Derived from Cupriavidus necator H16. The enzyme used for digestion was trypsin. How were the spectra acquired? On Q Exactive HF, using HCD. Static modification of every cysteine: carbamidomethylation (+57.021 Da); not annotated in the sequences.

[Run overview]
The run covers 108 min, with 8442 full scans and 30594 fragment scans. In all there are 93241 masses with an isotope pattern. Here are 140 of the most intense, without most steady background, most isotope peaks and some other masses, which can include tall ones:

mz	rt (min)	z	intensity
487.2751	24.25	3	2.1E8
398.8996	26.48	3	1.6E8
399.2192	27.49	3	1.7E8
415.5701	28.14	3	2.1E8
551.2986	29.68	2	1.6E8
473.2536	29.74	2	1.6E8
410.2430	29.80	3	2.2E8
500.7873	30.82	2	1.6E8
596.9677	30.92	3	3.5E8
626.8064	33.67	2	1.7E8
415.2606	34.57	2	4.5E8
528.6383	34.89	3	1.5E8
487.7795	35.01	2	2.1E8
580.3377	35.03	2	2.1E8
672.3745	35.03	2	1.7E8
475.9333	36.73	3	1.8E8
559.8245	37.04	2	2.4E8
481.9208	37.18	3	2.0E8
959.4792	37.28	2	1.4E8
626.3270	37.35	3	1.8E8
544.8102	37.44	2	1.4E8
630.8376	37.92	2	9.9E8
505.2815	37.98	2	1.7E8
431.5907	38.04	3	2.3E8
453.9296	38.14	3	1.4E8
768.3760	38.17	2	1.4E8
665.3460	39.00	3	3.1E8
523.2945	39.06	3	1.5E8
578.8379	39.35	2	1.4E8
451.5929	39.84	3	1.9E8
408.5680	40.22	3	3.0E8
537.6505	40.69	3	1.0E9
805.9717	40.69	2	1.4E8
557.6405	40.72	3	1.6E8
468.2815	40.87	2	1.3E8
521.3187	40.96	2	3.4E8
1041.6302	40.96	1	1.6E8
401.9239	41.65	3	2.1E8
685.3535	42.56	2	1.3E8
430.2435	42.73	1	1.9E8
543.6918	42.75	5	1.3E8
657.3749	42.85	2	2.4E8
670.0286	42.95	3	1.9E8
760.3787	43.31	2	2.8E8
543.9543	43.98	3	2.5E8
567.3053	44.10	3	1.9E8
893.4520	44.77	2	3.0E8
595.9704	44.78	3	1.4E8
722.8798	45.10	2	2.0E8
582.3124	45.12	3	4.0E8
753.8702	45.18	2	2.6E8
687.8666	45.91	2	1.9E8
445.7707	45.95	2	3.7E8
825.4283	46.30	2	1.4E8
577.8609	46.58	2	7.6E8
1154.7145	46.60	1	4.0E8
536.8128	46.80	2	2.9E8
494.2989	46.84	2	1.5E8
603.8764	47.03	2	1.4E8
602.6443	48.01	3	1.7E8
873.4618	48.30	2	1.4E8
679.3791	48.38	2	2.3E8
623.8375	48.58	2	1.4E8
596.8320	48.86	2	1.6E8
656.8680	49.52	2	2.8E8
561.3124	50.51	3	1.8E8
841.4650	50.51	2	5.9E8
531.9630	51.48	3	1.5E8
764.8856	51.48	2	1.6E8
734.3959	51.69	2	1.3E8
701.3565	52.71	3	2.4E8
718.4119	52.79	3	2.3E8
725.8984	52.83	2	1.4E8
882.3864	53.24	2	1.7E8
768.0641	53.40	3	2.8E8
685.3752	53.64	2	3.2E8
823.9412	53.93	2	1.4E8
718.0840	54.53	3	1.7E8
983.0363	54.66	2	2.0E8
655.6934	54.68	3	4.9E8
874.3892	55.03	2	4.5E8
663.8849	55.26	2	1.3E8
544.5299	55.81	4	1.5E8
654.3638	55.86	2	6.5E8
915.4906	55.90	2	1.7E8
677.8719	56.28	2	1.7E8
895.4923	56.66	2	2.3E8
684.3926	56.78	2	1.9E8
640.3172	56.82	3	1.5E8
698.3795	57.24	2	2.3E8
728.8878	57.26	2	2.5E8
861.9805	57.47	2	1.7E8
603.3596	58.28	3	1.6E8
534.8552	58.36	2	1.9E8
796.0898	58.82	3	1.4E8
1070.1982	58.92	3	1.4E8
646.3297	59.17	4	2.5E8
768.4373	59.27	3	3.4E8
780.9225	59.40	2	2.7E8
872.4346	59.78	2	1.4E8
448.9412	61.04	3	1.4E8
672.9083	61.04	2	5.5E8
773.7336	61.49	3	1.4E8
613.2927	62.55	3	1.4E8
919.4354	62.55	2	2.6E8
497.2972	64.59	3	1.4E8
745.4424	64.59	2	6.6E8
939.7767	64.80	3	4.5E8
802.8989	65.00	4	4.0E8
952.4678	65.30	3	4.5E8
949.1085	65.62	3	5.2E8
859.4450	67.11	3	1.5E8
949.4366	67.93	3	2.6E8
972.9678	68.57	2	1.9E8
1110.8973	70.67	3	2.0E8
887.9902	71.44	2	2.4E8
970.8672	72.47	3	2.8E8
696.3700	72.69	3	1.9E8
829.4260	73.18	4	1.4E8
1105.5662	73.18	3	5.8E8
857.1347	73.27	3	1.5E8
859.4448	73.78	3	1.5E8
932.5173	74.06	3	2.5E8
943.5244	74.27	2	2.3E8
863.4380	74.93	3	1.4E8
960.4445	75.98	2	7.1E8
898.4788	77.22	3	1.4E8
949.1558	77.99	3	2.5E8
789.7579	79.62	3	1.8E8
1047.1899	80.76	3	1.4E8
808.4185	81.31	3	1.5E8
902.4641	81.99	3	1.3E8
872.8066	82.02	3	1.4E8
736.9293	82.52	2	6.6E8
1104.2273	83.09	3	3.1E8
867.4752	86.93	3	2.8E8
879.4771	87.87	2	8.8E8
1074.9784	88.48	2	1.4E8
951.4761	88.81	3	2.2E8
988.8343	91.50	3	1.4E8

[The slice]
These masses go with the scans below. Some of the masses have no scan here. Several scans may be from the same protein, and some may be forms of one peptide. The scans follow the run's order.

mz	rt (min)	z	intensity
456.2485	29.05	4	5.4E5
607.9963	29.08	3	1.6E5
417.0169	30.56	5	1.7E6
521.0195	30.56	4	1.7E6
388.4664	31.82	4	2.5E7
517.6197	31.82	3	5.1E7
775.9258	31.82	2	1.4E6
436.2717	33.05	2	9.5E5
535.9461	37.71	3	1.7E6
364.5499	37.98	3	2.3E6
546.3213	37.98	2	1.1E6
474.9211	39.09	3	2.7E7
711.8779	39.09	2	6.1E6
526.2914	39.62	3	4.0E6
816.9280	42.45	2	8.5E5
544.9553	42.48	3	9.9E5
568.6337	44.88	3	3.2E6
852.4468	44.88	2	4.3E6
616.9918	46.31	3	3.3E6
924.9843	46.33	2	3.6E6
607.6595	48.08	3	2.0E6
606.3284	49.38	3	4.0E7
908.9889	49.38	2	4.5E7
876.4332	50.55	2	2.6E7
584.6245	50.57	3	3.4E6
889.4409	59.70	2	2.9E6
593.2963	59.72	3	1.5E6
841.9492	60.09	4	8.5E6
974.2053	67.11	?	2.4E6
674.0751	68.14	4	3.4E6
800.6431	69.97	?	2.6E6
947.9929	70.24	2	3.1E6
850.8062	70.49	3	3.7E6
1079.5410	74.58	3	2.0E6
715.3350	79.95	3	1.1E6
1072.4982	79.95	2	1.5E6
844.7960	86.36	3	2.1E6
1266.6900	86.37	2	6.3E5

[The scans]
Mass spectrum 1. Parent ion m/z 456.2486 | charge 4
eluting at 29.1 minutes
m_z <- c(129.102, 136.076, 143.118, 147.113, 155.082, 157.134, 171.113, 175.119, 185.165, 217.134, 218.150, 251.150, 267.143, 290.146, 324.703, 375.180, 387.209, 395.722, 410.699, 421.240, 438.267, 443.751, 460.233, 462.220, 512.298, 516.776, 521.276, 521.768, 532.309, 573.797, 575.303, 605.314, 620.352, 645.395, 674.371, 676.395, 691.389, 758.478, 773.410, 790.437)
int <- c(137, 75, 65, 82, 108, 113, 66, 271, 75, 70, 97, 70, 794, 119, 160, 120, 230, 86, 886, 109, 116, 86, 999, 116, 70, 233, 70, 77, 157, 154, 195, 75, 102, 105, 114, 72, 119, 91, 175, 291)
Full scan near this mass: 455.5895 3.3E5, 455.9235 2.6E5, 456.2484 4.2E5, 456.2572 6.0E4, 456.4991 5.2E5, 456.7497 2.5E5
Leading candidate: KRPFFNIVATDSRN[Deamidated]R
ID confidence: almost certain
From: Small ribosomal subunit protein bS16 (rpsP, Q0KD81)
Annotation:
143.118 → int VA-CO
171.113 → int VA
175.119 → y1
267.143 → y4++
290.146 → y2
375.180 → y6++
387.209 → b6-NH3++
395.722 → b6++
410.699 → y7++
443.751 → b7-NH3++
460.233 → y8++
512.298 → b4-NH3
516.776 → y9++
573.797 → y10++
676.395 → b5
773.410 → b6-NH3
790.437 → b6

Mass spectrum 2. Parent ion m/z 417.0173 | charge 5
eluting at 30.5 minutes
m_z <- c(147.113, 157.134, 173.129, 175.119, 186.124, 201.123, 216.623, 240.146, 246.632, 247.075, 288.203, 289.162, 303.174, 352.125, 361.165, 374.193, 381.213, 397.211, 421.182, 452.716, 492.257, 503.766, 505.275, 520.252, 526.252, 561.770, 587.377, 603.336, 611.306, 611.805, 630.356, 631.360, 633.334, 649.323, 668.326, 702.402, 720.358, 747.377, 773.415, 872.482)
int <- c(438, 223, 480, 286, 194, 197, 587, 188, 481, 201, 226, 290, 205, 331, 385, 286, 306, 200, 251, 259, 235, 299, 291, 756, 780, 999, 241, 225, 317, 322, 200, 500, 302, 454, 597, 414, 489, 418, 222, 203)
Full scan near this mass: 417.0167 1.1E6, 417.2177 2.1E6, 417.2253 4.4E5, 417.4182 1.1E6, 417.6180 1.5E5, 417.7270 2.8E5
Leading candidate: LPEHGVINVAFHRDDYAK
ID confidence: highly likely
From: Bifunctional pyr operon transcriptional regulator/uracil phosphoribosyltransferase PyrR (pyrR, Q0K7N1)
Annotation:
147.113 → y1
201.123 → y2-NH3
381.213 → y3
421.182 → int PEHG
452.716 → y7++
520.252 → int PEHGV
526.252 → y8++
561.770 → y9++
611.306 → y10++
611.805 → y10++ isotope
633.334 → b6
668.326 → y11++

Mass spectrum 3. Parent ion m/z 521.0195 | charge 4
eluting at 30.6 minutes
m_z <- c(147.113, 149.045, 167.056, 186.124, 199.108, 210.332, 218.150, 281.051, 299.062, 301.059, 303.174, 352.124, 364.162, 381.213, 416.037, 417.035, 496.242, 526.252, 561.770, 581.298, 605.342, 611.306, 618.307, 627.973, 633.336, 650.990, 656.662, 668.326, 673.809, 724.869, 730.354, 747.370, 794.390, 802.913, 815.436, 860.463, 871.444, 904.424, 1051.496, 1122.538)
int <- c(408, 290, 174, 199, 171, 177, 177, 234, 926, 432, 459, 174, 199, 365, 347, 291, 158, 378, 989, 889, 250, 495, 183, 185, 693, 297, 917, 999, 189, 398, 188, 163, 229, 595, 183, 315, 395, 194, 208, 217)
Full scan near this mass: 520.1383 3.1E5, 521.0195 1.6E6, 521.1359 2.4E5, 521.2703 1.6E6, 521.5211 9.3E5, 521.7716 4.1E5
Same neutral mass as scan 2, at another charge and at about the same time. Shared peaks include scan 2's b6, y1, y3, y8++, y9++, y10++ and y11++.
Leading candidate: LPEHGVINVAFHRDDYAK
ID confidence: almost certain
From: Bifunctional pyr operon transcriptional regulator/uracil phosphoribosyltransferase PyrR (pyrR, Q0K7N1)
Annotation:
147.113 → y1
218.150 → y2
364.162 → int PEH
381.213 → y3
496.242 → y4
526.252 → y8++
561.770 → y9++
581.298 → y15+++
605.342 → a6
611.306 → y10++
633.336 → b6
656.662 → y17+++
668.326 → y11++
724.869 → y12++
802.913 → y14++
860.463 → b8
871.444 → y15++
904.424 → y7
1051.496 → y8
1122.538 → y9

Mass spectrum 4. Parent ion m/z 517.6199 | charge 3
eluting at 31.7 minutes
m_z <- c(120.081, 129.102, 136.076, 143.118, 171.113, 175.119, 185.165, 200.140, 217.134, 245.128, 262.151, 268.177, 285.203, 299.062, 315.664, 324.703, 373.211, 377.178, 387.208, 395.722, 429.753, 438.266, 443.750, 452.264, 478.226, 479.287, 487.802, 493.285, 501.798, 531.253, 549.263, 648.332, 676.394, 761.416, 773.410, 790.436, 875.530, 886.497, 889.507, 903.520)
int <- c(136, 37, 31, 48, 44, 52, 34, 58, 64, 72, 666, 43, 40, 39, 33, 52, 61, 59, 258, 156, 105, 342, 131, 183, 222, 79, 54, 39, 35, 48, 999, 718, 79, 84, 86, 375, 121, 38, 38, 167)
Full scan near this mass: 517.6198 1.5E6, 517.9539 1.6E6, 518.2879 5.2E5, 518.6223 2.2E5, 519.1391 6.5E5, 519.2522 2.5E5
Against scan 1, the neutral mass is about 271.13 Da lighter. The peaks in common include scan 1's b5, b6, b6++ and y1.
Leading candidate: KRPFFNIVATDSR
ID confidence: almost certain
From: Small ribosomal subunit protein bS16 (rpsP, Q0KD81)
Annotation:
120.081 → F immonium
143.118 → int VA-CO
171.113 → int VA
175.119 → y1
245.128 → y2-NH3
262.151 → y2
268.177 → b2-NH3
285.203 → b2
315.664 → y6-H2O++
377.178 → y3
387.208 → b6-NH3++
395.722 → b6++
443.750 → b7-NH3++
452.264 → b7++
478.226 → y4
493.285 → b8-NH3++
501.798 → b8++
531.253 → y5-H2O
549.263 → y5
648.332 → y6
676.394 → b5
761.416 → y7
773.410 → b6-NH3
790.436 → b6
875.530 → a7
886.497 → b7-NH3
903.520 → b7

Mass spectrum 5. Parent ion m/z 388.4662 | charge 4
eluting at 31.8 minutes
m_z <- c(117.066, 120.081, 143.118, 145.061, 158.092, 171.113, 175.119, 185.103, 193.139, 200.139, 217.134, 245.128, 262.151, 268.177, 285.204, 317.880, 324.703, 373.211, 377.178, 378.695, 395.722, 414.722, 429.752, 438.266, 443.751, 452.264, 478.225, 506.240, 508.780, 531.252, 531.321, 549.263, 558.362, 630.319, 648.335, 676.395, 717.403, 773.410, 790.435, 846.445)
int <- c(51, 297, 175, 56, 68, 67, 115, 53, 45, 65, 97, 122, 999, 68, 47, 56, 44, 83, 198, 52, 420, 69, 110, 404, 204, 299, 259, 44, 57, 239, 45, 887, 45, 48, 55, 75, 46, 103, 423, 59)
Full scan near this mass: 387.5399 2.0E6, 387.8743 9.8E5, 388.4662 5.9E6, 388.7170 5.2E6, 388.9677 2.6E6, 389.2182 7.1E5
Same neutral mass as scan 4, at another charge and at about the same time. The peaks in common include that scan's b6++, b7++, y1, y2, y3, y4, y5 and y6.
Leading candidate: KRPFFNIVATDSR
ID confidence: almost certain
From: Small ribosomal subunit protein bS16 (rpsP, Q0KD81)
Annotation:
120.081 → F immonium
143.118 → int VA-CO
158.092 → y1-NH3
171.113 → int VA
175.119 → y1
245.128 → y2-NH3
262.151 → y2
268.177 → b2-NH3
285.204 → b2
377.178 → y3
395.722 → b6++
443.751 → b7-NH3++
452.264 → b7++
478.225 → y4
506.240 → int PFFN
531.252 → y5-H2O
549.263 → y5
630.319 → y6-H2O
648.335 → y6
676.395 → b5
773.410 → b6-NH3
790.435 → b6

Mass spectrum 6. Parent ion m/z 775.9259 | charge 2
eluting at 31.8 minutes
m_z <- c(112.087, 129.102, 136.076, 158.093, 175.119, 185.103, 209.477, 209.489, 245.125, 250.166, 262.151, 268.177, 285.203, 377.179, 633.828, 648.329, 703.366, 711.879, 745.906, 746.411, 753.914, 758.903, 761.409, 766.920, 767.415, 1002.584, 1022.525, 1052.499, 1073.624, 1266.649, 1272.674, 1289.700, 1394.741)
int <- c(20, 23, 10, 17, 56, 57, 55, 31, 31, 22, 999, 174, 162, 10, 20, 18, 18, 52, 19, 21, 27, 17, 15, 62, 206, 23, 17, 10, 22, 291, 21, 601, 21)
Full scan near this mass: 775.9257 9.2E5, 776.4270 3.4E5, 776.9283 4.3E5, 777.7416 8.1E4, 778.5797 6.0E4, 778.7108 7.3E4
The same neutral mass as scan 4, at another charge and at about the same time. Recurring here: scan 4's b2, y1, y2, y3, y6 and y7.
Leading candidate: KRPFFNIVATDSR
ID confidence: almost certain
From: Small ribosomal subunit protein bS16 (rpsP, Q0KD81)
Annotation:
112.087 → R-NH3 immonium
158.093 → y1-NH3
175.119 → y1
245.125 → y2-NH3
262.151 → y2
268.177 → b2-NH3
285.203 → b2
377.179 → y3
633.828 → y11++
648.329 → y6
703.366 → y12-NH3++
711.879 → y12++
761.409 → y7
766.920 → parent-H2O++
767.415 → parent-NH3++
1002.584 → b8
1022.525 → y9
1073.624 → b9
1266.649 → y11
1272.674 → b11-NH3
1289.700 → b11

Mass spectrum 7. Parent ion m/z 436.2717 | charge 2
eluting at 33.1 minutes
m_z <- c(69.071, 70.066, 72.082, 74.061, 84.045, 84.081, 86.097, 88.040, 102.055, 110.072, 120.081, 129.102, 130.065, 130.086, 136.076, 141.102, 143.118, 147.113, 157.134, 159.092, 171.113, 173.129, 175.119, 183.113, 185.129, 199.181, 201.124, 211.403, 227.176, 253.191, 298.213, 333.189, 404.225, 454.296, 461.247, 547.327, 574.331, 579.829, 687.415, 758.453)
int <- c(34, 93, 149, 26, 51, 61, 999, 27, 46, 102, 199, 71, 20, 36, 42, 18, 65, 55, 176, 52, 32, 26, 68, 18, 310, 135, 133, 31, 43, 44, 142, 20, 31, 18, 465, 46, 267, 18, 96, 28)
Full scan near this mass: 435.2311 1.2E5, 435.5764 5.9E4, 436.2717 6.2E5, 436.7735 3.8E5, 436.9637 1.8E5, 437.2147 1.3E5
Leading candidate: IAIIGATGR
ID confidence: almost certain
From: NAD(P)-dependent oxidoreductase (H16_A2352, Q0K974)
Annotation:
74.061 → T immonium
86.097 → L/I immonium
143.118 → int IG-CO
157.134 → a2
171.113 → int IG
175.119 → y1
185.129 → b2
199.181 → int II-CO
227.176 → int II
298.213 → b3
333.189 → y3
404.225 → y4
461.247 → y5
574.331 → y6
687.415 → y7
758.453 → y8

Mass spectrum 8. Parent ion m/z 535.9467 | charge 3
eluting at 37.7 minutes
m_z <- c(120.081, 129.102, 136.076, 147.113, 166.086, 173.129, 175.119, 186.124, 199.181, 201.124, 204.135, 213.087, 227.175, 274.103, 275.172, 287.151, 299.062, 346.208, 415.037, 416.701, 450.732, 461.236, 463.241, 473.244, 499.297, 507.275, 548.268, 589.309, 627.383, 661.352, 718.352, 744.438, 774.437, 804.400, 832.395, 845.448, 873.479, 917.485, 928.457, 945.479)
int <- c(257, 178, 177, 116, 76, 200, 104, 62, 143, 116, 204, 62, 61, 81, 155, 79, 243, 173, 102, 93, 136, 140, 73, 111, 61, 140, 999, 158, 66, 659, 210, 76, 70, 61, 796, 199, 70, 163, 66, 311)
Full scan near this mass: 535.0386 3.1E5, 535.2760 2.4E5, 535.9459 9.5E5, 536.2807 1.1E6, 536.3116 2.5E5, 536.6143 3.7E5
Leading candidate: FRVGEENLLSDAAGK
ID confidence: almost certain
From: NAD(P)-dependent oxidoreductase (H16_A2352, Q0K974)
Annotation:
120.081 → F immonium
129.102 → y1-H2O
147.113 → y1
173.129 → int LS-CO
186.124 → y2-H2O
199.181 → int LL-CO
201.124 → int LS
204.135 → y2
227.175 → int LL
274.103 → int SDA
275.172 → y3
287.151 → b2-NH3
346.208 → y4
416.701 → b7++
461.236 → y5
473.244 → b8++
548.268 → y6
589.309 → b5
661.352 → y7
718.352 → b6
774.437 → y8
804.400 → a7
832.395 → b7
917.485 → a8
928.457 → b8-NH3
945.479 → b8

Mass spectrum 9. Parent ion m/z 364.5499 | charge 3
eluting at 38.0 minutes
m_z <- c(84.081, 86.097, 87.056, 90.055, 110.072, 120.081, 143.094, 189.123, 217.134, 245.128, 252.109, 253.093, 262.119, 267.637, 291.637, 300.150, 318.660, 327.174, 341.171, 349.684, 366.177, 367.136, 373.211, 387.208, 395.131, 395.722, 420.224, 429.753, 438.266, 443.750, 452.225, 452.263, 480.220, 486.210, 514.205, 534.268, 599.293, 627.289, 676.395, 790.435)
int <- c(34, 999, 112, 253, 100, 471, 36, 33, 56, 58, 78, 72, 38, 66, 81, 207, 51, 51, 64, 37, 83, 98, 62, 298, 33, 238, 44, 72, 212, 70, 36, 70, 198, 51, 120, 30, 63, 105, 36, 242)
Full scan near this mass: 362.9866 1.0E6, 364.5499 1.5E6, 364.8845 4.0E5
Against scan 5, the neutral mass is about 459.21 Da lighter. Shared peaks include that scan's b5, b6, b6++ and b7++. Moved by the same mass: that scan's y5 to 90.055 (y1 here), y6 to 189.123 (y2 here).
Leading candidate: KRPFFNIVA
ID confidence: highly likely
From: Small ribosomal subunit protein bS16 (rpsP, Q0KD81)
Annotation:
84.081 → K-NH3 immonium
86.097 → L/I immonium
87.056 → N immonium
90.055 → y1
120.081 → F immonium
189.123 → y2
217.134 → int PF-CO
245.128 → int PF
262.119 → int FN
387.208 → b6-NH3++
395.722 → b6++
443.750 → b7-NH3++
452.263 → b7++
676.395 → b5
790.435 → b6

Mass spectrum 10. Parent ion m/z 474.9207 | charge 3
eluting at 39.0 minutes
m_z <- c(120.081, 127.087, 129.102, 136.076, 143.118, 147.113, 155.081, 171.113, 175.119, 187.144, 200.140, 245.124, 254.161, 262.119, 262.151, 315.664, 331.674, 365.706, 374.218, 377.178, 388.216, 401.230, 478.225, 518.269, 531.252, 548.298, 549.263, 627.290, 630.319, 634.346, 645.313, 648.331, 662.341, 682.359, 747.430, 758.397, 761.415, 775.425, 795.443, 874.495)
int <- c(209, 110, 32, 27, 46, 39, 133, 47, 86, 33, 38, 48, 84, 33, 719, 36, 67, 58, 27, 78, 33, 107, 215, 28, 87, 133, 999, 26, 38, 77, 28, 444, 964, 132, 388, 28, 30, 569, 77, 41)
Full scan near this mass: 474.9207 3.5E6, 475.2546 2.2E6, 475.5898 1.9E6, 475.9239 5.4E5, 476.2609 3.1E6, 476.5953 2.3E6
Against scan 5, the neutral mass is about 128.10 Da lighter. Shared peaks include that scan's y1, y2, y3, y4, y5 and y6. Shifted by that mass, divided by the ion's charge: that scan's b5 to 548.298 (b4 here), b6 to 662.341 (b5 here), b6++ to 331.674 (b5++ here), b7++ to 388.216 (b6++ here).
Leading candidate: RPFFNIVATDSR
ID confidence: almost certain
From: Small ribosomal subunit protein bS16 (rpsP, Q0KD81)
Annotation:
120.081 → F immonium
143.118 → int VA-CO
171.113 → int VA
175.119 → y1
245.124 → y2-NH3
254.161 → b2
262.119 → int FN
262.151 → y2
315.664 → y6-H2O++
331.674 → b5++
377.178 → y3
388.216 → b6++
401.230 → b3
478.225 → y4
531.252 → y5-H2O
548.298 → b4
549.263 → y5
630.319 → y6-H2O
634.346 → a5
645.313 → b5-NH3
648.331 → y6
662.341 → b5
747.430 → a6
758.397 → b6-NH3
761.415 → y7
775.425 → b6
874.495 → b7

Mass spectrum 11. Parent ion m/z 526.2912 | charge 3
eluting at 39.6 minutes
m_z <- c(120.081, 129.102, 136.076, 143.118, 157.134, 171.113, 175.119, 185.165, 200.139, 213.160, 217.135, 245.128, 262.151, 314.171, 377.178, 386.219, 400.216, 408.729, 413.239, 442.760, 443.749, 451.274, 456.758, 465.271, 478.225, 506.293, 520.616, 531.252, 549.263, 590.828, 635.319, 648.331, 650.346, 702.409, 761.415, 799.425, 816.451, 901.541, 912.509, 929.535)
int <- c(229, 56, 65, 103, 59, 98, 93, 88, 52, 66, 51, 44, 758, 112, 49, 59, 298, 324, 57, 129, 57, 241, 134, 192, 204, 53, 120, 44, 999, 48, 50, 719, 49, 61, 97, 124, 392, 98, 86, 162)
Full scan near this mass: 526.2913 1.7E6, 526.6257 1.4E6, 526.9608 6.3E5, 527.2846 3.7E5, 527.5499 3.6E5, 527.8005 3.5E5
Leading candidate: [Delta:H(2)C(2)]-KRPFFNIVATDSR
ID confidence: about even
From: Small ribosomal subunit protein bS16 (rpsP, Q0KD81), if the peptide is right
Annotation:
120.081 → F immonium
143.118 → int VA-CO
171.113 → int VA
175.119 → y1
185.165 → int IV-CO
213.160 → int IV
245.128 → y2-NH3
262.151 → y2
377.178 → y3
400.216 → b6-NH3++
408.729 → b6++
456.758 → b7-NH3++
465.271 → b7++
478.225 → y4
506.293 → b8-NH3++
520.616 → parent-NH3+++
531.252 → y5-H2O
549.263 → y5
648.331 → y6
702.409 → b5
761.415 → y7
799.425 → b6-NH3
816.451 → b6
901.541 → a7
912.509 → b7-NH3
929.535 → b7

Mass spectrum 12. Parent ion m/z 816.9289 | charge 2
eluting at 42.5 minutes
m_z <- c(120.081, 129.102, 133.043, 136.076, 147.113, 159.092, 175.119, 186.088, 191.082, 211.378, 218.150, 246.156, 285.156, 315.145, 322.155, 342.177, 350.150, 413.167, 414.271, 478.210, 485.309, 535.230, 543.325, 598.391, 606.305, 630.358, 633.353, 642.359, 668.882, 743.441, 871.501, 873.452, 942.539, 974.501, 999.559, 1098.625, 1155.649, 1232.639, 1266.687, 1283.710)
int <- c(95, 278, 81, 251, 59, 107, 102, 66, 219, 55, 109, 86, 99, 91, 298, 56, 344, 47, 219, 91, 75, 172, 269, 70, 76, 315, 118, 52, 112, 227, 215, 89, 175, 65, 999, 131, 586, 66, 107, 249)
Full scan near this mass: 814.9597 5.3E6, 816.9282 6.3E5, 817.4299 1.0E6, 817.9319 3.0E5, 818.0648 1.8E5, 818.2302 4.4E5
Leading candidate: YWQGVGAQLSPTVAR
ID confidence: almost certain
From: Small ribosomal subunit protein bS16 (rpsP, Q0KD81)
Annotation:
136.076 → Y immonium
159.092 → W immonium
175.119 → y1
186.088 → int QG
246.156 → y2
285.156 → int QGV
315.145 → int WQ
322.155 → a2
342.177 → int QGVG
350.150 → b2
478.210 → b3
535.230 → b4
543.325 → y5
630.358 → y6
633.353 → y13-H2O++
642.359 → y13++
743.441 → y7
871.501 → y8
942.539 → y9
999.559 → y10
1098.625 → y11
1155.649 → y12
1266.687 → y13-NH3
1283.710 → y13

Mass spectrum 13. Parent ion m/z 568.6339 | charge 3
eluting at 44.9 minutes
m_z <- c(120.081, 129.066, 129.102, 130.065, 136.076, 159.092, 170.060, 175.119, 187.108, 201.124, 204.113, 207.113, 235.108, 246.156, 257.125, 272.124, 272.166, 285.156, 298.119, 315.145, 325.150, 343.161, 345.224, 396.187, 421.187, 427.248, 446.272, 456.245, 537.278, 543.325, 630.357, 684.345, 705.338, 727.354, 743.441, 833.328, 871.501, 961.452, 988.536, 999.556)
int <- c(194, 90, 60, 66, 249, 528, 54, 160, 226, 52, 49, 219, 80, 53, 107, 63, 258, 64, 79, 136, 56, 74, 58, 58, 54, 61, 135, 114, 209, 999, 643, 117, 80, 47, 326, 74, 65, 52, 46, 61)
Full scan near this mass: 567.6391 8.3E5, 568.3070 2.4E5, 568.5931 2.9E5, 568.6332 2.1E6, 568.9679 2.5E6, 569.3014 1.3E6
Compared with scan 12, the neutral mass is about 71.04 Da heavier. Recurring here: that scan's y1, y2, y5, y6, y7, y8 and y10. Moved by the same mass: scan 12's b2 to 421.187 (b3 here).
Leading candidate: AYWQGVGAQLSPTVAR
ID confidence: almost certain
From: Small ribosomal subunit protein bS16 (rpsP, Q0KD81)
Annotation:
129.066 → int GA
136.076 → Y immonium
159.092 → W immonium
175.119 → y1
201.124 → int LS
207.113 → a2
235.108 → b2
246.156 → y2
257.125 → int GAQ
272.166 → y5++
285.156 → int QGV
315.145 → int WQ
345.224 → y3
421.187 → b3
427.248 → y8-H2O++
446.272 → y4
543.325 → y5
630.357 → y6
705.338 → b6
743.441 → y7
871.501 → y8
961.452 → b9
999.556 → y10

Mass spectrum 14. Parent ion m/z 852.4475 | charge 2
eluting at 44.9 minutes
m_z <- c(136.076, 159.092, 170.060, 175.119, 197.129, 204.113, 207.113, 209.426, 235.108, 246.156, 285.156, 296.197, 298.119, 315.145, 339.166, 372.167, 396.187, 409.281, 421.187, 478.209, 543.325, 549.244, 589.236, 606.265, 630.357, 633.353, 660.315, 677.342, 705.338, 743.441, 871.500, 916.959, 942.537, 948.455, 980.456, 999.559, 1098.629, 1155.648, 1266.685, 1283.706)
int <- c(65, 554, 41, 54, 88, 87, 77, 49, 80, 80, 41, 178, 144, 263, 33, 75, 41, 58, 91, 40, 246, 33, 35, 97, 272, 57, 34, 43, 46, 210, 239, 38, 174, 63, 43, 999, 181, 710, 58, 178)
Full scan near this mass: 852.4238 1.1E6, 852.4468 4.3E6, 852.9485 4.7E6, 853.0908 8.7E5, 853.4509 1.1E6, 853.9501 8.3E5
The same neutral mass as scan 13, in a different charge state and at about the same time. Shared peaks include scan 13's b6, y1, y2, y5, y6, y7, y8 and y10.
Leading candidate: AYWQGVGAQLSPTVAR
ID confidence: almost certain
From: Small ribosomal subunit protein bS16 (rpsP, Q0KD81)
Annotation:
136.076 → Y immonium
159.092 → W immonium
175.119 → y1
207.113 → a2
235.108 → b2
246.156 → y2
285.156 → int QGV
315.145 → int WQ
372.167 → int WQG
421.187 → b3
478.209 → int YWQ
543.325 → y5
549.244 → b4
589.236 → b5-NH3
606.265 → b5
630.357 → y6
633.353 → y13-H2O++
677.342 → a6
705.338 → b6
743.441 → y7
871.500 → y8
942.537 → y9
999.559 → y10
1098.629 → y11
1155.648 → y12
1266.685 → y13-NH3
1283.706 → y13

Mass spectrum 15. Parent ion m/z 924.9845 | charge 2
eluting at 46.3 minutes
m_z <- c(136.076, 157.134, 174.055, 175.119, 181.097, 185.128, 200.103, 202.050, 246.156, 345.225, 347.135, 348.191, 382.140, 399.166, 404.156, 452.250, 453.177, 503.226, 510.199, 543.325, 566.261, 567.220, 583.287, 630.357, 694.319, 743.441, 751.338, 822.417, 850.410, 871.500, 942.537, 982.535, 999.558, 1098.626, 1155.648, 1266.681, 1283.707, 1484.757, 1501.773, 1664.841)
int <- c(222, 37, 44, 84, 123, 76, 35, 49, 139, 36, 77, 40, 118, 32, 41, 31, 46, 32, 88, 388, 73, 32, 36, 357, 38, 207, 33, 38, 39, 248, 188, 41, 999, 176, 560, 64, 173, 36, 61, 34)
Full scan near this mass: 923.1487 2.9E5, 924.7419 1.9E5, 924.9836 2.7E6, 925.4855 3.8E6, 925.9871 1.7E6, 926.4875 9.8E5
Compared with scan 14, the neutral mass is about 145.07 Da heavier. The peaks in common include that scan's y6, y7, y8, y9, y10, y11, y12 and y13. Moved by the same mass: that scan's b3 to 566.261 (b4 here), b4 to 694.319 (b5 here), b5 to 751.338 (b6 here), b6 to 850.410 (b7 here).
Leading candidate: LAYW[Dioxidation]QGVGAQLSPTVAR
ID confidence: highly likely
From: Small ribosomal subunit protein bS16 (rpsP, Q0KD81)
Annotation:
136.076 → Y immonium
157.134 → a2
175.119 → y1
185.128 → b2
200.103 → int AQ
246.156 → y2
345.225 → y3
347.135 → int W[Dioxidation]Q
348.191 → b3
382.140 → int YW[Dioxidation]
404.156 → int W[Dioxidation]QG
453.177 → int AYW[Dioxidation]
503.226 → int W[Dioxidation]QGV
510.199 → int YW[Dioxidation]Q
543.325 → y5
566.261 → b4
567.220 → int YW[Dioxidation]QG
630.357 → y6
694.319 → b5
743.441 → y7
751.338 → b6
822.417 → a7
850.410 → b7
871.500 → y8
942.537 → y9
982.535 → y10-NH3
999.558 → y10
1098.626 → y11
1155.648 → y12
1266.681 → y13-NH3
1283.707 → y13
1484.757 → y14-NH3
1501.773 → y14
1664.841 → y15

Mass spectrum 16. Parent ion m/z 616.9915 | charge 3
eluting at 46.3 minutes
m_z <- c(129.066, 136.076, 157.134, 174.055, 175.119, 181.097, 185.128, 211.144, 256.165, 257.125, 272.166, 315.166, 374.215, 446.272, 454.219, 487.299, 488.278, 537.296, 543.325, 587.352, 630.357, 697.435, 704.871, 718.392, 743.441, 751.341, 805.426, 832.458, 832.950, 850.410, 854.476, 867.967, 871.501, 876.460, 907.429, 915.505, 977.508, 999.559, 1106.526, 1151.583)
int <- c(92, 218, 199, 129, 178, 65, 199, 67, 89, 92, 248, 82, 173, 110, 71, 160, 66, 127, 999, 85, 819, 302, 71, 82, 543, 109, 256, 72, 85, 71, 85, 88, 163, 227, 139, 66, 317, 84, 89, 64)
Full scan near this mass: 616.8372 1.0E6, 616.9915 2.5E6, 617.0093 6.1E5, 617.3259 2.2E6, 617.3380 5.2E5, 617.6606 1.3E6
Same neutral mass as scan 15, in a different charge state and at about the same time. The peaks in common include that scan's b6, b7, y1, y5, y6, y7, y8 and y10.
Leading candidate: LAYW[Dioxidation]QGVGAQLSPTVAR
ID confidence: highly likely
From: Small ribosomal subunit protein bS16 (rpsP, Q0KD81)
Annotation:
129.066 → int GA
136.076 → Y immonium
157.134 → a2
175.119 → y1
185.128 → b2
257.125 → int GAQ
272.166 → y5++
446.272 → y4
543.325 → y5
630.357 → y6
743.441 → y7
751.341 → b6
850.410 → b7
854.476 → y8-NH3
871.501 → y8
907.429 → b8
999.559 → y10
1106.526 → b10

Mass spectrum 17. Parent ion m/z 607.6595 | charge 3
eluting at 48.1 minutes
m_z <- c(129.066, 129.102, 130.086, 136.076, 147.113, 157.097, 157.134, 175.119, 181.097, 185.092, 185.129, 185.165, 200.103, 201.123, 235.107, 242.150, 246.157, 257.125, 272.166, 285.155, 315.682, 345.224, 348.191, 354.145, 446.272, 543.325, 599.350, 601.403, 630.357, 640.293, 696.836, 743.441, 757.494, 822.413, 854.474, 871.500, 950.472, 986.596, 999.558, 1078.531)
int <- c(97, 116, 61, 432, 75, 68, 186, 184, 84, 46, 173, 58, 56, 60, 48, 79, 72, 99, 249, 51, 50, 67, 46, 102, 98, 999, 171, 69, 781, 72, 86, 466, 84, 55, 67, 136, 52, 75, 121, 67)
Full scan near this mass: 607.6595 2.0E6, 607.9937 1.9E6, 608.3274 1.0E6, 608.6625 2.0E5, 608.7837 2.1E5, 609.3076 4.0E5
Against scan 16, the neutral mass is about 28.00 Da lighter. The peaks in common include that scan's y1, y4, y5, y5++, y6, y7, y8 and y10. Moved by the same mass: scan 16's b7 to 822.413, b10 to 1078.531.
Leading candidate: LAYW[Trp->Kynurenin]QGVGAQLSPTVAR
ID confidence: highly likely
From: Small ribosomal subunit protein bS16 (rpsP, Q0KD81)
Annotation:
129.066 → int GA
129.102 → int GV-CO
136.076 → Y immonium
157.097 → int GV
157.134 → a2
175.119 → y1
185.092 → int SP
185.129 → b2
200.103 → int AQ
201.123 → int LS
235.107 → int AY
242.150 → int QL
246.157 → y2
257.125 → int GAQ
272.166 → y5++
285.155 → int QGV
315.682 → y6++
345.224 → y3
348.191 → b3
354.145 → int YW[Trp->Kynurenin]
446.272 → y4
543.325 → y5
630.357 → y6
743.441 → y7
822.413 → b7
854.474 → y8-NH3
871.500 → y8
950.472 → b9
999.558 → y10
1078.531 → b10

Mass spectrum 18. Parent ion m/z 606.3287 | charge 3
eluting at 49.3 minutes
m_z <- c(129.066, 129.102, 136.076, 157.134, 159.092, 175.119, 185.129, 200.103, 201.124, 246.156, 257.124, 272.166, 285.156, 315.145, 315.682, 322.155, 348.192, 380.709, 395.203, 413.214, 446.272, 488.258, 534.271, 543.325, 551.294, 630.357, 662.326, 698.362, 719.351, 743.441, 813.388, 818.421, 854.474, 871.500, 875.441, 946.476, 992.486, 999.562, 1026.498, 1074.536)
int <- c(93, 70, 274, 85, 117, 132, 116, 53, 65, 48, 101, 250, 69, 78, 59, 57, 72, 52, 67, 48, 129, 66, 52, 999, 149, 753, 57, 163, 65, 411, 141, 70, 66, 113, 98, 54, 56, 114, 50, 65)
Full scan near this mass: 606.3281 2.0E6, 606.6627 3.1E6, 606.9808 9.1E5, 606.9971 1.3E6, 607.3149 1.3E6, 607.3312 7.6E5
Against scan 17, the neutral mass is about 3.99 Da lighter. The peaks in common include that scan's y4, y5, y5++, y6, y6++, y7, y8 and y10. Shifted by that mass: scan 17's b7 to 818.421, b9 to 946.476, b10 to 1074.536.
Leading candidate: LAYWQGVGAQLSPTVAR
ID confidence: almost certain
From: Small ribosomal subunit protein bS16 (rpsP, Q0KD81)
Annotation:
129.066 → int GA
136.076 → Y immonium
157.134 → a2
159.092 → W immonium
175.119 → y1
185.129 → b2
200.103 → int AQ
201.124 → int LS
246.156 → y2
257.124 → int GAQ
272.166 → y5++
285.156 → int QGV
315.145 → int WQ
315.682 → y6++
348.192 → b3
446.272 → y4
534.271 → b4
543.325 → y5
630.357 → y6
662.326 → b5
719.351 → b6
743.441 → y7
818.421 → b7
854.474 → y8-NH3
871.500 → y8
875.441 → b8
946.476 → b9
999.562 → y10
1074.536 → b10

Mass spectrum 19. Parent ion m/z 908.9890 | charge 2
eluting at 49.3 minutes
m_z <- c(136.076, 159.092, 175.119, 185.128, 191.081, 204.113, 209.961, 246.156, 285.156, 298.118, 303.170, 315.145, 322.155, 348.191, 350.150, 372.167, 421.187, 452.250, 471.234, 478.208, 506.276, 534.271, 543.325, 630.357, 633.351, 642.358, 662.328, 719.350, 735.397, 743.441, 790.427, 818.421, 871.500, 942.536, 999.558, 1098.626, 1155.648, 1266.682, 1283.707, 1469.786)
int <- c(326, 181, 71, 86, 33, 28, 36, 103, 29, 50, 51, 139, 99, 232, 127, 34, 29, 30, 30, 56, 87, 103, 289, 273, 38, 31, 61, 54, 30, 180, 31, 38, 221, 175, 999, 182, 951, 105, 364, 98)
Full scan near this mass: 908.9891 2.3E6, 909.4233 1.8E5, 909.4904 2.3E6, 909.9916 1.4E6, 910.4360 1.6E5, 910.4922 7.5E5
The same neutral mass as scan 18, at another charge and at about the same time. Recurring here: that scan's b7, y1, y2, y5, y6, y7, y8 and y10.
Leading candidate: LAYWQGVGAQLSPTVAR
ID confidence: almost certain
From: Small ribosomal subunit protein bS16 (rpsP, Q0KD81)
Annotation:
136.076 → Y immonium
159.092 → W immonium
175.119 → y1
185.128 → b2
246.156 → y2
285.156 → int QGV
315.145 → int WQ
322.155 → int YW-CO
348.191 → b3
350.150 → int YW
372.167 → int WQG
421.187 → int AYW
471.234 → int WQGV
478.208 → int YWQ
506.276 → a4
534.271 → b4
543.325 → y5
630.357 → y6
633.351 → y13-H2O++
642.358 → y13++
662.328 → b5
719.350 → b6
735.397 → y14++
743.441 → y7
790.427 → a7
818.421 → b7
871.500 → y8
942.536 → y9
999.558 → y10
1098.626 → y11
1155.648 → y12
1266.682 → y13-NH3
1283.707 → y13
1469.786 → y14

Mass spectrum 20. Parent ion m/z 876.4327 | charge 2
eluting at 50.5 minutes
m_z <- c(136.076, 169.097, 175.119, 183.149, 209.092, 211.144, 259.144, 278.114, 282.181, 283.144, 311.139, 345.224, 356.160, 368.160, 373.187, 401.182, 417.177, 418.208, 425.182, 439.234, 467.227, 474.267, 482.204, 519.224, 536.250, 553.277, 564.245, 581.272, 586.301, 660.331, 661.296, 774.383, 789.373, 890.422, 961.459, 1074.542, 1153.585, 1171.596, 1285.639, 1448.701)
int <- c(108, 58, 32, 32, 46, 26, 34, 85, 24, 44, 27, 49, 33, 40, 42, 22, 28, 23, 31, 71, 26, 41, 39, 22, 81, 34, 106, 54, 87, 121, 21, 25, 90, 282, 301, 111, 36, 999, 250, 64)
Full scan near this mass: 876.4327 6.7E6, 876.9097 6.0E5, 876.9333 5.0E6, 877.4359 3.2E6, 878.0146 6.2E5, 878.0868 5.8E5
Leading candidate: VGFYNPLATEGEEGLR
ID confidence: almost certain
From: Small ribosomal subunit protein bS16 (rpsP, Q0KD81)
Annotation:
136.076 → Y immonium
175.119 → y1
183.149 → int PL-CO
211.144 → int PL
278.114 → int YN
282.181 → int PLA
283.144 → int FY-CO
311.139 → int FY
345.224 → y3
368.160 → int GFY
425.182 → int FYN
439.234 → a4
467.227 → b4
474.267 → y4
482.204 → int GFYN
553.277 → a5
564.245 → b5-NH3
581.272 → b5
586.301 → y11++
660.331 → y6
661.296 → b6-NH3
774.383 → b7-NH3
789.373 → y7
890.422 → y8
961.459 → y9
1074.542 → y10
1153.585 → y11-H2O
1171.596 → y11
1285.639 → y12
1448.701 → y13

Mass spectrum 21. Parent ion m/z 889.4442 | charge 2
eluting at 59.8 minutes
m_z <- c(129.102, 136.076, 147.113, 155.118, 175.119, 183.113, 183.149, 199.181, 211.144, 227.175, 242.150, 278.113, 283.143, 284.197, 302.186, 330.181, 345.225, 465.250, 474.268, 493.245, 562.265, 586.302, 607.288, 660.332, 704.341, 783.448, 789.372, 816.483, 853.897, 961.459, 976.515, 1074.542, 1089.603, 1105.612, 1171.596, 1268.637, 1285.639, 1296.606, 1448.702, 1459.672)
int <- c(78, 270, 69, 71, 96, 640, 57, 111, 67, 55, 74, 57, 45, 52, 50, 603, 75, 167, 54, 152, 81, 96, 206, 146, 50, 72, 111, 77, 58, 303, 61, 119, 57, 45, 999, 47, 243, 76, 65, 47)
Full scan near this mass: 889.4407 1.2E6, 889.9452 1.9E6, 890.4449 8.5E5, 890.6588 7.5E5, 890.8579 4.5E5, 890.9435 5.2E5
Relative to scan 20, this peptide measures about 26.02 Da heavier. Recurring here: scan 20's y6, y7, y9, y10, y11, y11++, y12 and y13. Moved by the same mass: scan 20's b4 to 493.245, b5 to 607.288.
Leading candidate: [Delta:H(2)C(2)]-VGFYNPLATEGEEGLR
ID confidence: highly likely
From: Small ribosomal subunit protein bS16 (rpsP, Q0KD81)
Annotation:
136.076 → Y immonium
155.118 → a2
175.119 → y1
183.113 → b2
183.149 → int PL-CO
211.144 → int PL
278.113 → int YN
302.186 → a3
330.181 → b3
345.225 → y3
465.250 → a4
474.268 → y4
493.245 → b4
586.302 → y11++
607.288 → b5
660.332 → y6
704.341 → b6
789.372 → y7
961.459 → y9
1074.542 → y10
1171.596 → y11
1285.639 → y12
1448.702 → y13

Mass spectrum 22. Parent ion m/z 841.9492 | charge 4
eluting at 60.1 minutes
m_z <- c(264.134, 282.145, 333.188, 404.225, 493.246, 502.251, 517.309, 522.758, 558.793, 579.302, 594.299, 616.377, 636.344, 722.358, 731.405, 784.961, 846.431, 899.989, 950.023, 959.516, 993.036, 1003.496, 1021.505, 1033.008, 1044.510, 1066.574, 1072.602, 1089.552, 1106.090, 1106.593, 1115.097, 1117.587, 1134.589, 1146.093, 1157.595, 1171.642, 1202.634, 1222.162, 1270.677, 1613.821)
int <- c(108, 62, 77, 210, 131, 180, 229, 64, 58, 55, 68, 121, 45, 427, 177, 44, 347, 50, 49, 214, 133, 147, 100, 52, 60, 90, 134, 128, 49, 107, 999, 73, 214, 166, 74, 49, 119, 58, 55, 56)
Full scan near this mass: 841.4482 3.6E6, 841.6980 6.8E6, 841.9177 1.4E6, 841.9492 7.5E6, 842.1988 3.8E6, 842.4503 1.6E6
Leading candidate: GLHSQAQPTTLPFSVDDRNILLIDDVLATGR as its M+2 isotope
ID confidence: almost certain
From: Bifunctional pyr operon transcriptional regulator/uracil phosphoribosyltransferase PyrR (pyrR, Q0K7N1)
Annotation:
333.188 → y3
404.225 → y4
502.251 → b10-H2O++
517.309 → y5
558.793 → b11-H2O++
594.299 → b6
616.377 → y6
722.358 → b7
731.405 → y7
784.961 → y14++
846.431 → y8
899.989 → y16++
959.516 → y9
993.036 → y18++
1003.496 → b10-H2O
1021.505 → b10
1033.008 → b19++
1066.574 → y19++
1072.602 → y10
1089.552 → b20++
1106.090 → y20-H2O++
1106.593 → y20-NH3++
1115.097 → y20++
1134.589 → b11
1146.093 → b21++
1171.642 → y21++
1202.634 → b22++
1222.162 → y22++

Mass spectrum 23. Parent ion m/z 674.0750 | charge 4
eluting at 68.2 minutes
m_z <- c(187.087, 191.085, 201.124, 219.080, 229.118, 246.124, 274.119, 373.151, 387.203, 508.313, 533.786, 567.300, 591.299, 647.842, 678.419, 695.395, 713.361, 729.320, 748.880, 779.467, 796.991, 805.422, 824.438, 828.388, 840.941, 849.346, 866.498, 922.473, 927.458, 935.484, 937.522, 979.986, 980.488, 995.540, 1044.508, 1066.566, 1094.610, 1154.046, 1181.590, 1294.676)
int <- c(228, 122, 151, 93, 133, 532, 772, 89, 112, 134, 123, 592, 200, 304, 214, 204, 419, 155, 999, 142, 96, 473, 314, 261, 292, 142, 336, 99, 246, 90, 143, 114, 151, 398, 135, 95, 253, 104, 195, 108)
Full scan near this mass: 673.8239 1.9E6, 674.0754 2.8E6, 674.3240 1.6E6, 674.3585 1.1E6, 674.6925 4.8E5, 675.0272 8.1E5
Leading candidate: SWISMEDYAIAMLDEIEKPAHSR as its M+1 isotope
ID confidence: almost certain
From: NAD(P)-dependent oxidoreductase (H16_A2352, Q0K974)
Annotation:
191.085 → int SM-CO
201.124 → int IS
219.080 → int SM
229.118 → int LD
246.124 → a2
274.119 → b2
387.203 → b3
533.786 → y9++
567.300 → y5
591.299 → y10++
647.842 → y11++
695.395 → y6
713.361 → y12++
748.880 → y13++
805.422 → y14++
824.438 → y7
840.941 → y15++
849.346 → b7
922.473 → y16++
937.522 → y8
979.986 → y17++
980.488 → y17++ isotope
1044.508 → y18++
1066.566 → y9
1181.590 → y10
1294.676 → y11

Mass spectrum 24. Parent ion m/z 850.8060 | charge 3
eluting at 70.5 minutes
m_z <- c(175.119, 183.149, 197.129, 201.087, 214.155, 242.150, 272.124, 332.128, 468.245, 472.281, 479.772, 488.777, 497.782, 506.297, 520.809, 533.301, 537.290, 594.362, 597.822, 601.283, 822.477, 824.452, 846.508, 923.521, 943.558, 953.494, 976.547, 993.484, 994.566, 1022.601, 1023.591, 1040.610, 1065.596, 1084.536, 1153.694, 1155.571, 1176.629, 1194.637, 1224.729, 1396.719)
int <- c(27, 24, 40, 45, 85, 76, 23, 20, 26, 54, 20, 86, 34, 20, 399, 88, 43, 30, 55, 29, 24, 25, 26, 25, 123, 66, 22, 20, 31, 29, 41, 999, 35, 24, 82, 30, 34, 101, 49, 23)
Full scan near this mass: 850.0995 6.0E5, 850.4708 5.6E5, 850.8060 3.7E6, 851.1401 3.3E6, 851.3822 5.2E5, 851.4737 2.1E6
Leading candidate: QLPIAADLTAAEMALPPGTTLVLSR as its M+1 isotope
ID confidence: almost certain
From: Bifunctional pyr operon transcriptional regulator/uracil phosphoribosyltransferase PyrR (pyrR, Q0K7N1)
Annotation:
175.119 → y1
201.087 → int AE
214.155 → a2
242.150 → b2
272.124 → int AAE
332.128 → int AEM
468.245 → int PIAAD
472.281 → y9++
506.297 → b5-NH3
520.809 → y10++
594.362 → b6
822.477 → b8
846.508 → y8
923.521 → b9
943.558 → y9
976.547 → b10-H2O
994.566 → b10
1022.601 → y10-H2O
1023.591 → y10-NH3
1040.610 → y10
1065.596 → b11
1153.694 → y11
1176.629 → b12-H2O
1194.637 → b12
1224.729 → y12
1396.719 → b14

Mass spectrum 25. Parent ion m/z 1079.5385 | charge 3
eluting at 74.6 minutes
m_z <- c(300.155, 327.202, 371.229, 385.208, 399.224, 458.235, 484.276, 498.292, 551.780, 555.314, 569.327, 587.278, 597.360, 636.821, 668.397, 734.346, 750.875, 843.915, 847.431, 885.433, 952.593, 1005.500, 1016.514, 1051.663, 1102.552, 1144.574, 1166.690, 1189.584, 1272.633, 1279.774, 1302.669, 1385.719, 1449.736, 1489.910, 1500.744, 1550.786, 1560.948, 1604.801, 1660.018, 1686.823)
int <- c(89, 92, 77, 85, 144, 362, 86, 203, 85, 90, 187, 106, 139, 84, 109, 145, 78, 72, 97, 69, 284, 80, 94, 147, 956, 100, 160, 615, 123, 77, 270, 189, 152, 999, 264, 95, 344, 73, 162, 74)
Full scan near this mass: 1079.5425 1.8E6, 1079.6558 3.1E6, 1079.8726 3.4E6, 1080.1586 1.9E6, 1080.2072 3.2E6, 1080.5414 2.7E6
Leading candidate: DFLNALRGEQQIDWTFLSPSALFEPGER
ID confidence: almost certain
From: NAD(P)-dependent oxidoreductase (H16_A2352, Q0K974)
Annotation:
385.208 → int LSPS
458.235 → y4
551.780 → y10++
587.278 → y5
636.821 → b11++
734.346 → y6
750.875 → b13++
843.915 → b14++
847.431 → y7
885.433 → b15-H2O++
1005.500 → y9
1016.514 → b9
1102.552 → y10
1144.574 → b10
1189.584 → y11
1272.633 → b11
1302.669 → y12
1385.719 → b12
1449.736 → y13
1500.744 → b13
1550.786 → y14
1686.823 → b14

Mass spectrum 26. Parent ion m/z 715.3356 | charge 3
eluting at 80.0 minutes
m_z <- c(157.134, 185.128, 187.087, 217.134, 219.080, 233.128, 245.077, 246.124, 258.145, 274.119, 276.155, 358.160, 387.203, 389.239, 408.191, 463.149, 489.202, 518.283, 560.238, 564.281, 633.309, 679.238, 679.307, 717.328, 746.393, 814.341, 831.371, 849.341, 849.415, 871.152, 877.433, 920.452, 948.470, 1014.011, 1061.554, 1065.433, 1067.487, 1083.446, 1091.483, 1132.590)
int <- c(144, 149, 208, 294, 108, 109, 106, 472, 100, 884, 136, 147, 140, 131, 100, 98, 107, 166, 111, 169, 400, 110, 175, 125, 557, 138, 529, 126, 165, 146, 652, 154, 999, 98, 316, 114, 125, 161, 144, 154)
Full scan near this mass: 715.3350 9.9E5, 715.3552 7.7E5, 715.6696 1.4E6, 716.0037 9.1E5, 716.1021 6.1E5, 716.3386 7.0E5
Leading candidate: SWISMEDYAIAMLDEIEK
ID confidence: almost certain
From: NAD(P)-dependent oxidoreductase (H16_A2352, Q0K974)
Annotation:
157.134 → int AI-CO
185.128 → int AI
219.080 → int SM
245.077 → int ED
246.124 → a2
258.145 → y2-H2O
274.119 → b2
276.155 → y2
358.160 → int LDE
387.203 → b3
389.239 → y3
463.149 → int SMED
489.202 → int MLDE
518.283 → y4
633.309 → y5
746.393 → y6
849.341 → b7
877.433 → y7
948.470 → y8
1061.554 → y9
1065.433 → b9-H2O
1083.446 → b9
1132.590 → y10

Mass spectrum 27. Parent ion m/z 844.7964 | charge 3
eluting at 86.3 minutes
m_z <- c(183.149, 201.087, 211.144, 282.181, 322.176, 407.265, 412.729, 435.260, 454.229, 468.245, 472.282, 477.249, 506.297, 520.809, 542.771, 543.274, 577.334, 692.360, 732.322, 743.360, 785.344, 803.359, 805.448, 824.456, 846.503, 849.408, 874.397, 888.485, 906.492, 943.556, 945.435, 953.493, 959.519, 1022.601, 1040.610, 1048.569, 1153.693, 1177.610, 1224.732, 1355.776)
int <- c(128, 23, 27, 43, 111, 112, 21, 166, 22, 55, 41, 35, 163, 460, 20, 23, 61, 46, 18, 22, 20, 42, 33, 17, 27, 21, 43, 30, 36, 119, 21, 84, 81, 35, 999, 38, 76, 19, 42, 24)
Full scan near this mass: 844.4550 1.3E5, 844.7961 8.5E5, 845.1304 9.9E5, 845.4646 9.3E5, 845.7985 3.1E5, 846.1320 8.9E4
Leading candidate: [Gln->pyro-Glu]-QLPIAADLTAAEMALPPGTTLVLSR
ID confidence: almost certain
From: Bifunctional pyr operon transcriptional regulator/uracil phosphoribosyltransferase PyrR (pyrR, Q0K7N1)
Annotation:
183.149 → int LP-CO
201.087 → int AE
211.144 → int LP
282.181 → int PIA
322.176 → b3
407.265 → a4
435.260 → b4
454.229 → int PPGTT
468.245 → int PIAAD
472.282 → y9++
506.297 → b5
520.809 → y10++
577.334 → b6
692.360 → b7
805.448 → b8
846.503 → y8
888.485 → b9-H2O
906.492 → b9
943.556 → y9
959.519 → b10-H2O
1022.601 → y10-H2O
1040.610 → y10
1048.569 → b11
1153.693 → y11
1177.610 → b12
1224.732 → y12
1355.776 → y13

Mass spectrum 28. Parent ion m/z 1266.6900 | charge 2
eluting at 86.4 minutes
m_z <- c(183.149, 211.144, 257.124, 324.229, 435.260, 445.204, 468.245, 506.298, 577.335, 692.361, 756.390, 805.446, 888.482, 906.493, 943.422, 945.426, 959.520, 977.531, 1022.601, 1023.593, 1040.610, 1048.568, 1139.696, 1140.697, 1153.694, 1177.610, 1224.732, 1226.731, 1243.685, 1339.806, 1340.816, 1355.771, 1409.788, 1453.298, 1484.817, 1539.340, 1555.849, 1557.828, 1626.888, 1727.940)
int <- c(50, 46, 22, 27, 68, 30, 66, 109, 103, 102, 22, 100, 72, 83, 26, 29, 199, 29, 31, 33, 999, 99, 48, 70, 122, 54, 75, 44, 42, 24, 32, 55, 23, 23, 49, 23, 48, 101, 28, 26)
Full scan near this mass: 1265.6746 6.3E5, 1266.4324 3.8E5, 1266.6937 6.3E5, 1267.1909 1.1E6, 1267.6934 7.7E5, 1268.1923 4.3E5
Same neutral mass as scan 27, in a different charge state and at about the same time. Shared peaks include scan 27's b8, b9, b11, b12, y10, y11, y12 and y13.
Leading candidate: [Gln->pyro-Glu]-QLPIAADLTAAEMALPPGTTLVLSR
ID confidence: almost certain
From: Bifunctional pyr operon transcriptional regulator/uracil phosphoribosyltransferase PyrR (pyrR, Q0K7N1)
Annotation:
183.149 → int LP-CO
211.144 → int LP
324.229 → int LPI
435.260 → b4
468.245 → int PIAAD
506.298 → b5
577.335 → b6
692.361 → b7
805.446 → b8
888.482 → b9-H2O
906.493 → b9
959.520 → b10-H2O
977.531 → b10
1022.601 → y10-H2O
1023.593 → y10-NH3
1040.610 → y10
1048.568 → b11
1153.694 → y11
1177.610 → b12
1224.732 → y12
1355.771 → y13
1484.817 → y14
1555.849 → y15
1626.888 → y16
1727.940 → y17

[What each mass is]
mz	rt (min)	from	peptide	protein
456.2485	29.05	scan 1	KRPFFNIVATDSRN[Deamidated]R	rpsP
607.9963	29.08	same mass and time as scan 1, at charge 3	KRPFFNIVATDSRN[Deamidated]R	rpsP
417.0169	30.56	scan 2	LPEHGVINVAFHRDDYAK	pyrR
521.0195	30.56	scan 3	LPEHGVINVAFHRDDYAK	pyrR
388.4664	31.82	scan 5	KRPFFNIVATDSR	rpsP
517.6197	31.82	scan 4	KRPFFNIVATDSR	rpsP
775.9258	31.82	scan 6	KRPFFNIVATDSR	rpsP
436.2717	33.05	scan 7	IAIIGATGR	NAD(P)-dependent oxidoreductase (Q0K974)
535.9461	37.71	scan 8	FRVGEENLLSDAAGK	NAD(P)-dependent oxidoreductase (Q0K974)
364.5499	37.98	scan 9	KRPFFNIVA	rpsP
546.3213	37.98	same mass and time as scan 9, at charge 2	KRPFFNIVA	rpsP
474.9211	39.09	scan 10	RPFFNIVATDSR	rpsP
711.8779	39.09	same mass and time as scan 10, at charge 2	RPFFNIVATDSR	rpsP
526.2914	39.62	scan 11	[Delta:H(2)C(2)]-KRPFFNIVATDSR (only a guess)	rpsP, if the peptide is right
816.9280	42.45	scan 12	YWQGVGAQLSPTVAR	rpsP
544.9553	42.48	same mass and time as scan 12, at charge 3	YWQGVGAQLSPTVAR	rpsP
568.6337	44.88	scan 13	AYWQGVGAQLSPTVAR	rpsP
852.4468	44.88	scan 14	AYWQGVGAQLSPTVAR	rpsP
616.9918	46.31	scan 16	LAYW[Dioxidation]QGVGAQLSPTVAR	rpsP
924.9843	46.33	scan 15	LAYW[Dioxidation]QGVGAQLSPTVAR	rpsP
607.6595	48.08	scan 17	LAYW[Trp->Kynurenin]QGVGAQLSPTVAR	rpsP
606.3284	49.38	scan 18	LAYWQGVGAQLSPTVAR	rpsP
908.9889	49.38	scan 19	LAYWQGVGAQLSPTVAR	rpsP
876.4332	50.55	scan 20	VGFYNPLATEGEEGLR	rpsP
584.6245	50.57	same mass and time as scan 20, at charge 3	VGFYNPLATEGEEGLR	rpsP
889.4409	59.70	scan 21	[Delta:H(2)C(2)]-VGFYNPLATEGEEGLR	rpsP
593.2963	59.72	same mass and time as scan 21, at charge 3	[Delta:H(2)C(2)]-VGFYNPLATEGEEGLR	rpsP
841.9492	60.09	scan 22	GLHSQAQPTTLPFSVDDRNILLIDDVLATGR as its M+2 isotope	pyrR
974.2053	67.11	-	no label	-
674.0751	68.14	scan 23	SWISMEDYAIAMLDEIEKPAHSR as its M+1 isotope	NAD(P)-dependent oxidoreductase (Q0K974)
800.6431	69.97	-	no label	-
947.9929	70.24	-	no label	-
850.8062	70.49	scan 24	QLPIAADLTAAEMALPPGTTLVLSR as its M+1 isotope	pyrR
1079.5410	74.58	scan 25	DFLNALRGEQQIDWTFLSPSALFEPGER	NAD(P)-dependent oxidoreductase (Q0K974)
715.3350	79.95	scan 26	SWISMEDYAIAMLDEIEK	NAD(P)-dependent oxidoreductase (Q0K974)
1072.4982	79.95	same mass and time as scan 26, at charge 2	SWISMEDYAIAMLDEIEK	NAD(P)-dependent oxidoreductase (Q0K974)
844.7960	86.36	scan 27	[Gln->pyro-Glu]-QLPIAADLTAAEMALPPGTTLVLSR	pyrR
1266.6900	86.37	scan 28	[Gln->pyro-Glu]-QLPIAADLTAAEMALPPGTTLVLSR	pyrR

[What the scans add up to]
- Scans 1, 4, 5, 6, 9, 10, 12, 13, 14, 15, 16, 17, 18, 19, 20 and 21: 8 peptides of Small ribosomal subunit protein bS16 (rpsP, Q0KD81). These scans cover residues 13-27, 36-51 and 57-73 of its 84 residues. Scan 11 may belong here too.
- Scans 2, 3, 22, 24, 27 and 28: 3 peptides of Bifunctional pyr operon transcriptional regulator/uracil phosphoribosyltransferase PyrR (pyrR, Q0K7N1). These scans cover residues 54-71, 73-103 and 133-157 of its 178 residues.
- Scans 7, 8, 23, 25 and 26: 5 peptides of NAD(P)-dependent oxidoreductase (H16_A2352, Q0K974). These scans cover residues 3-11, 128-155 and 159-196 of its 203 residues.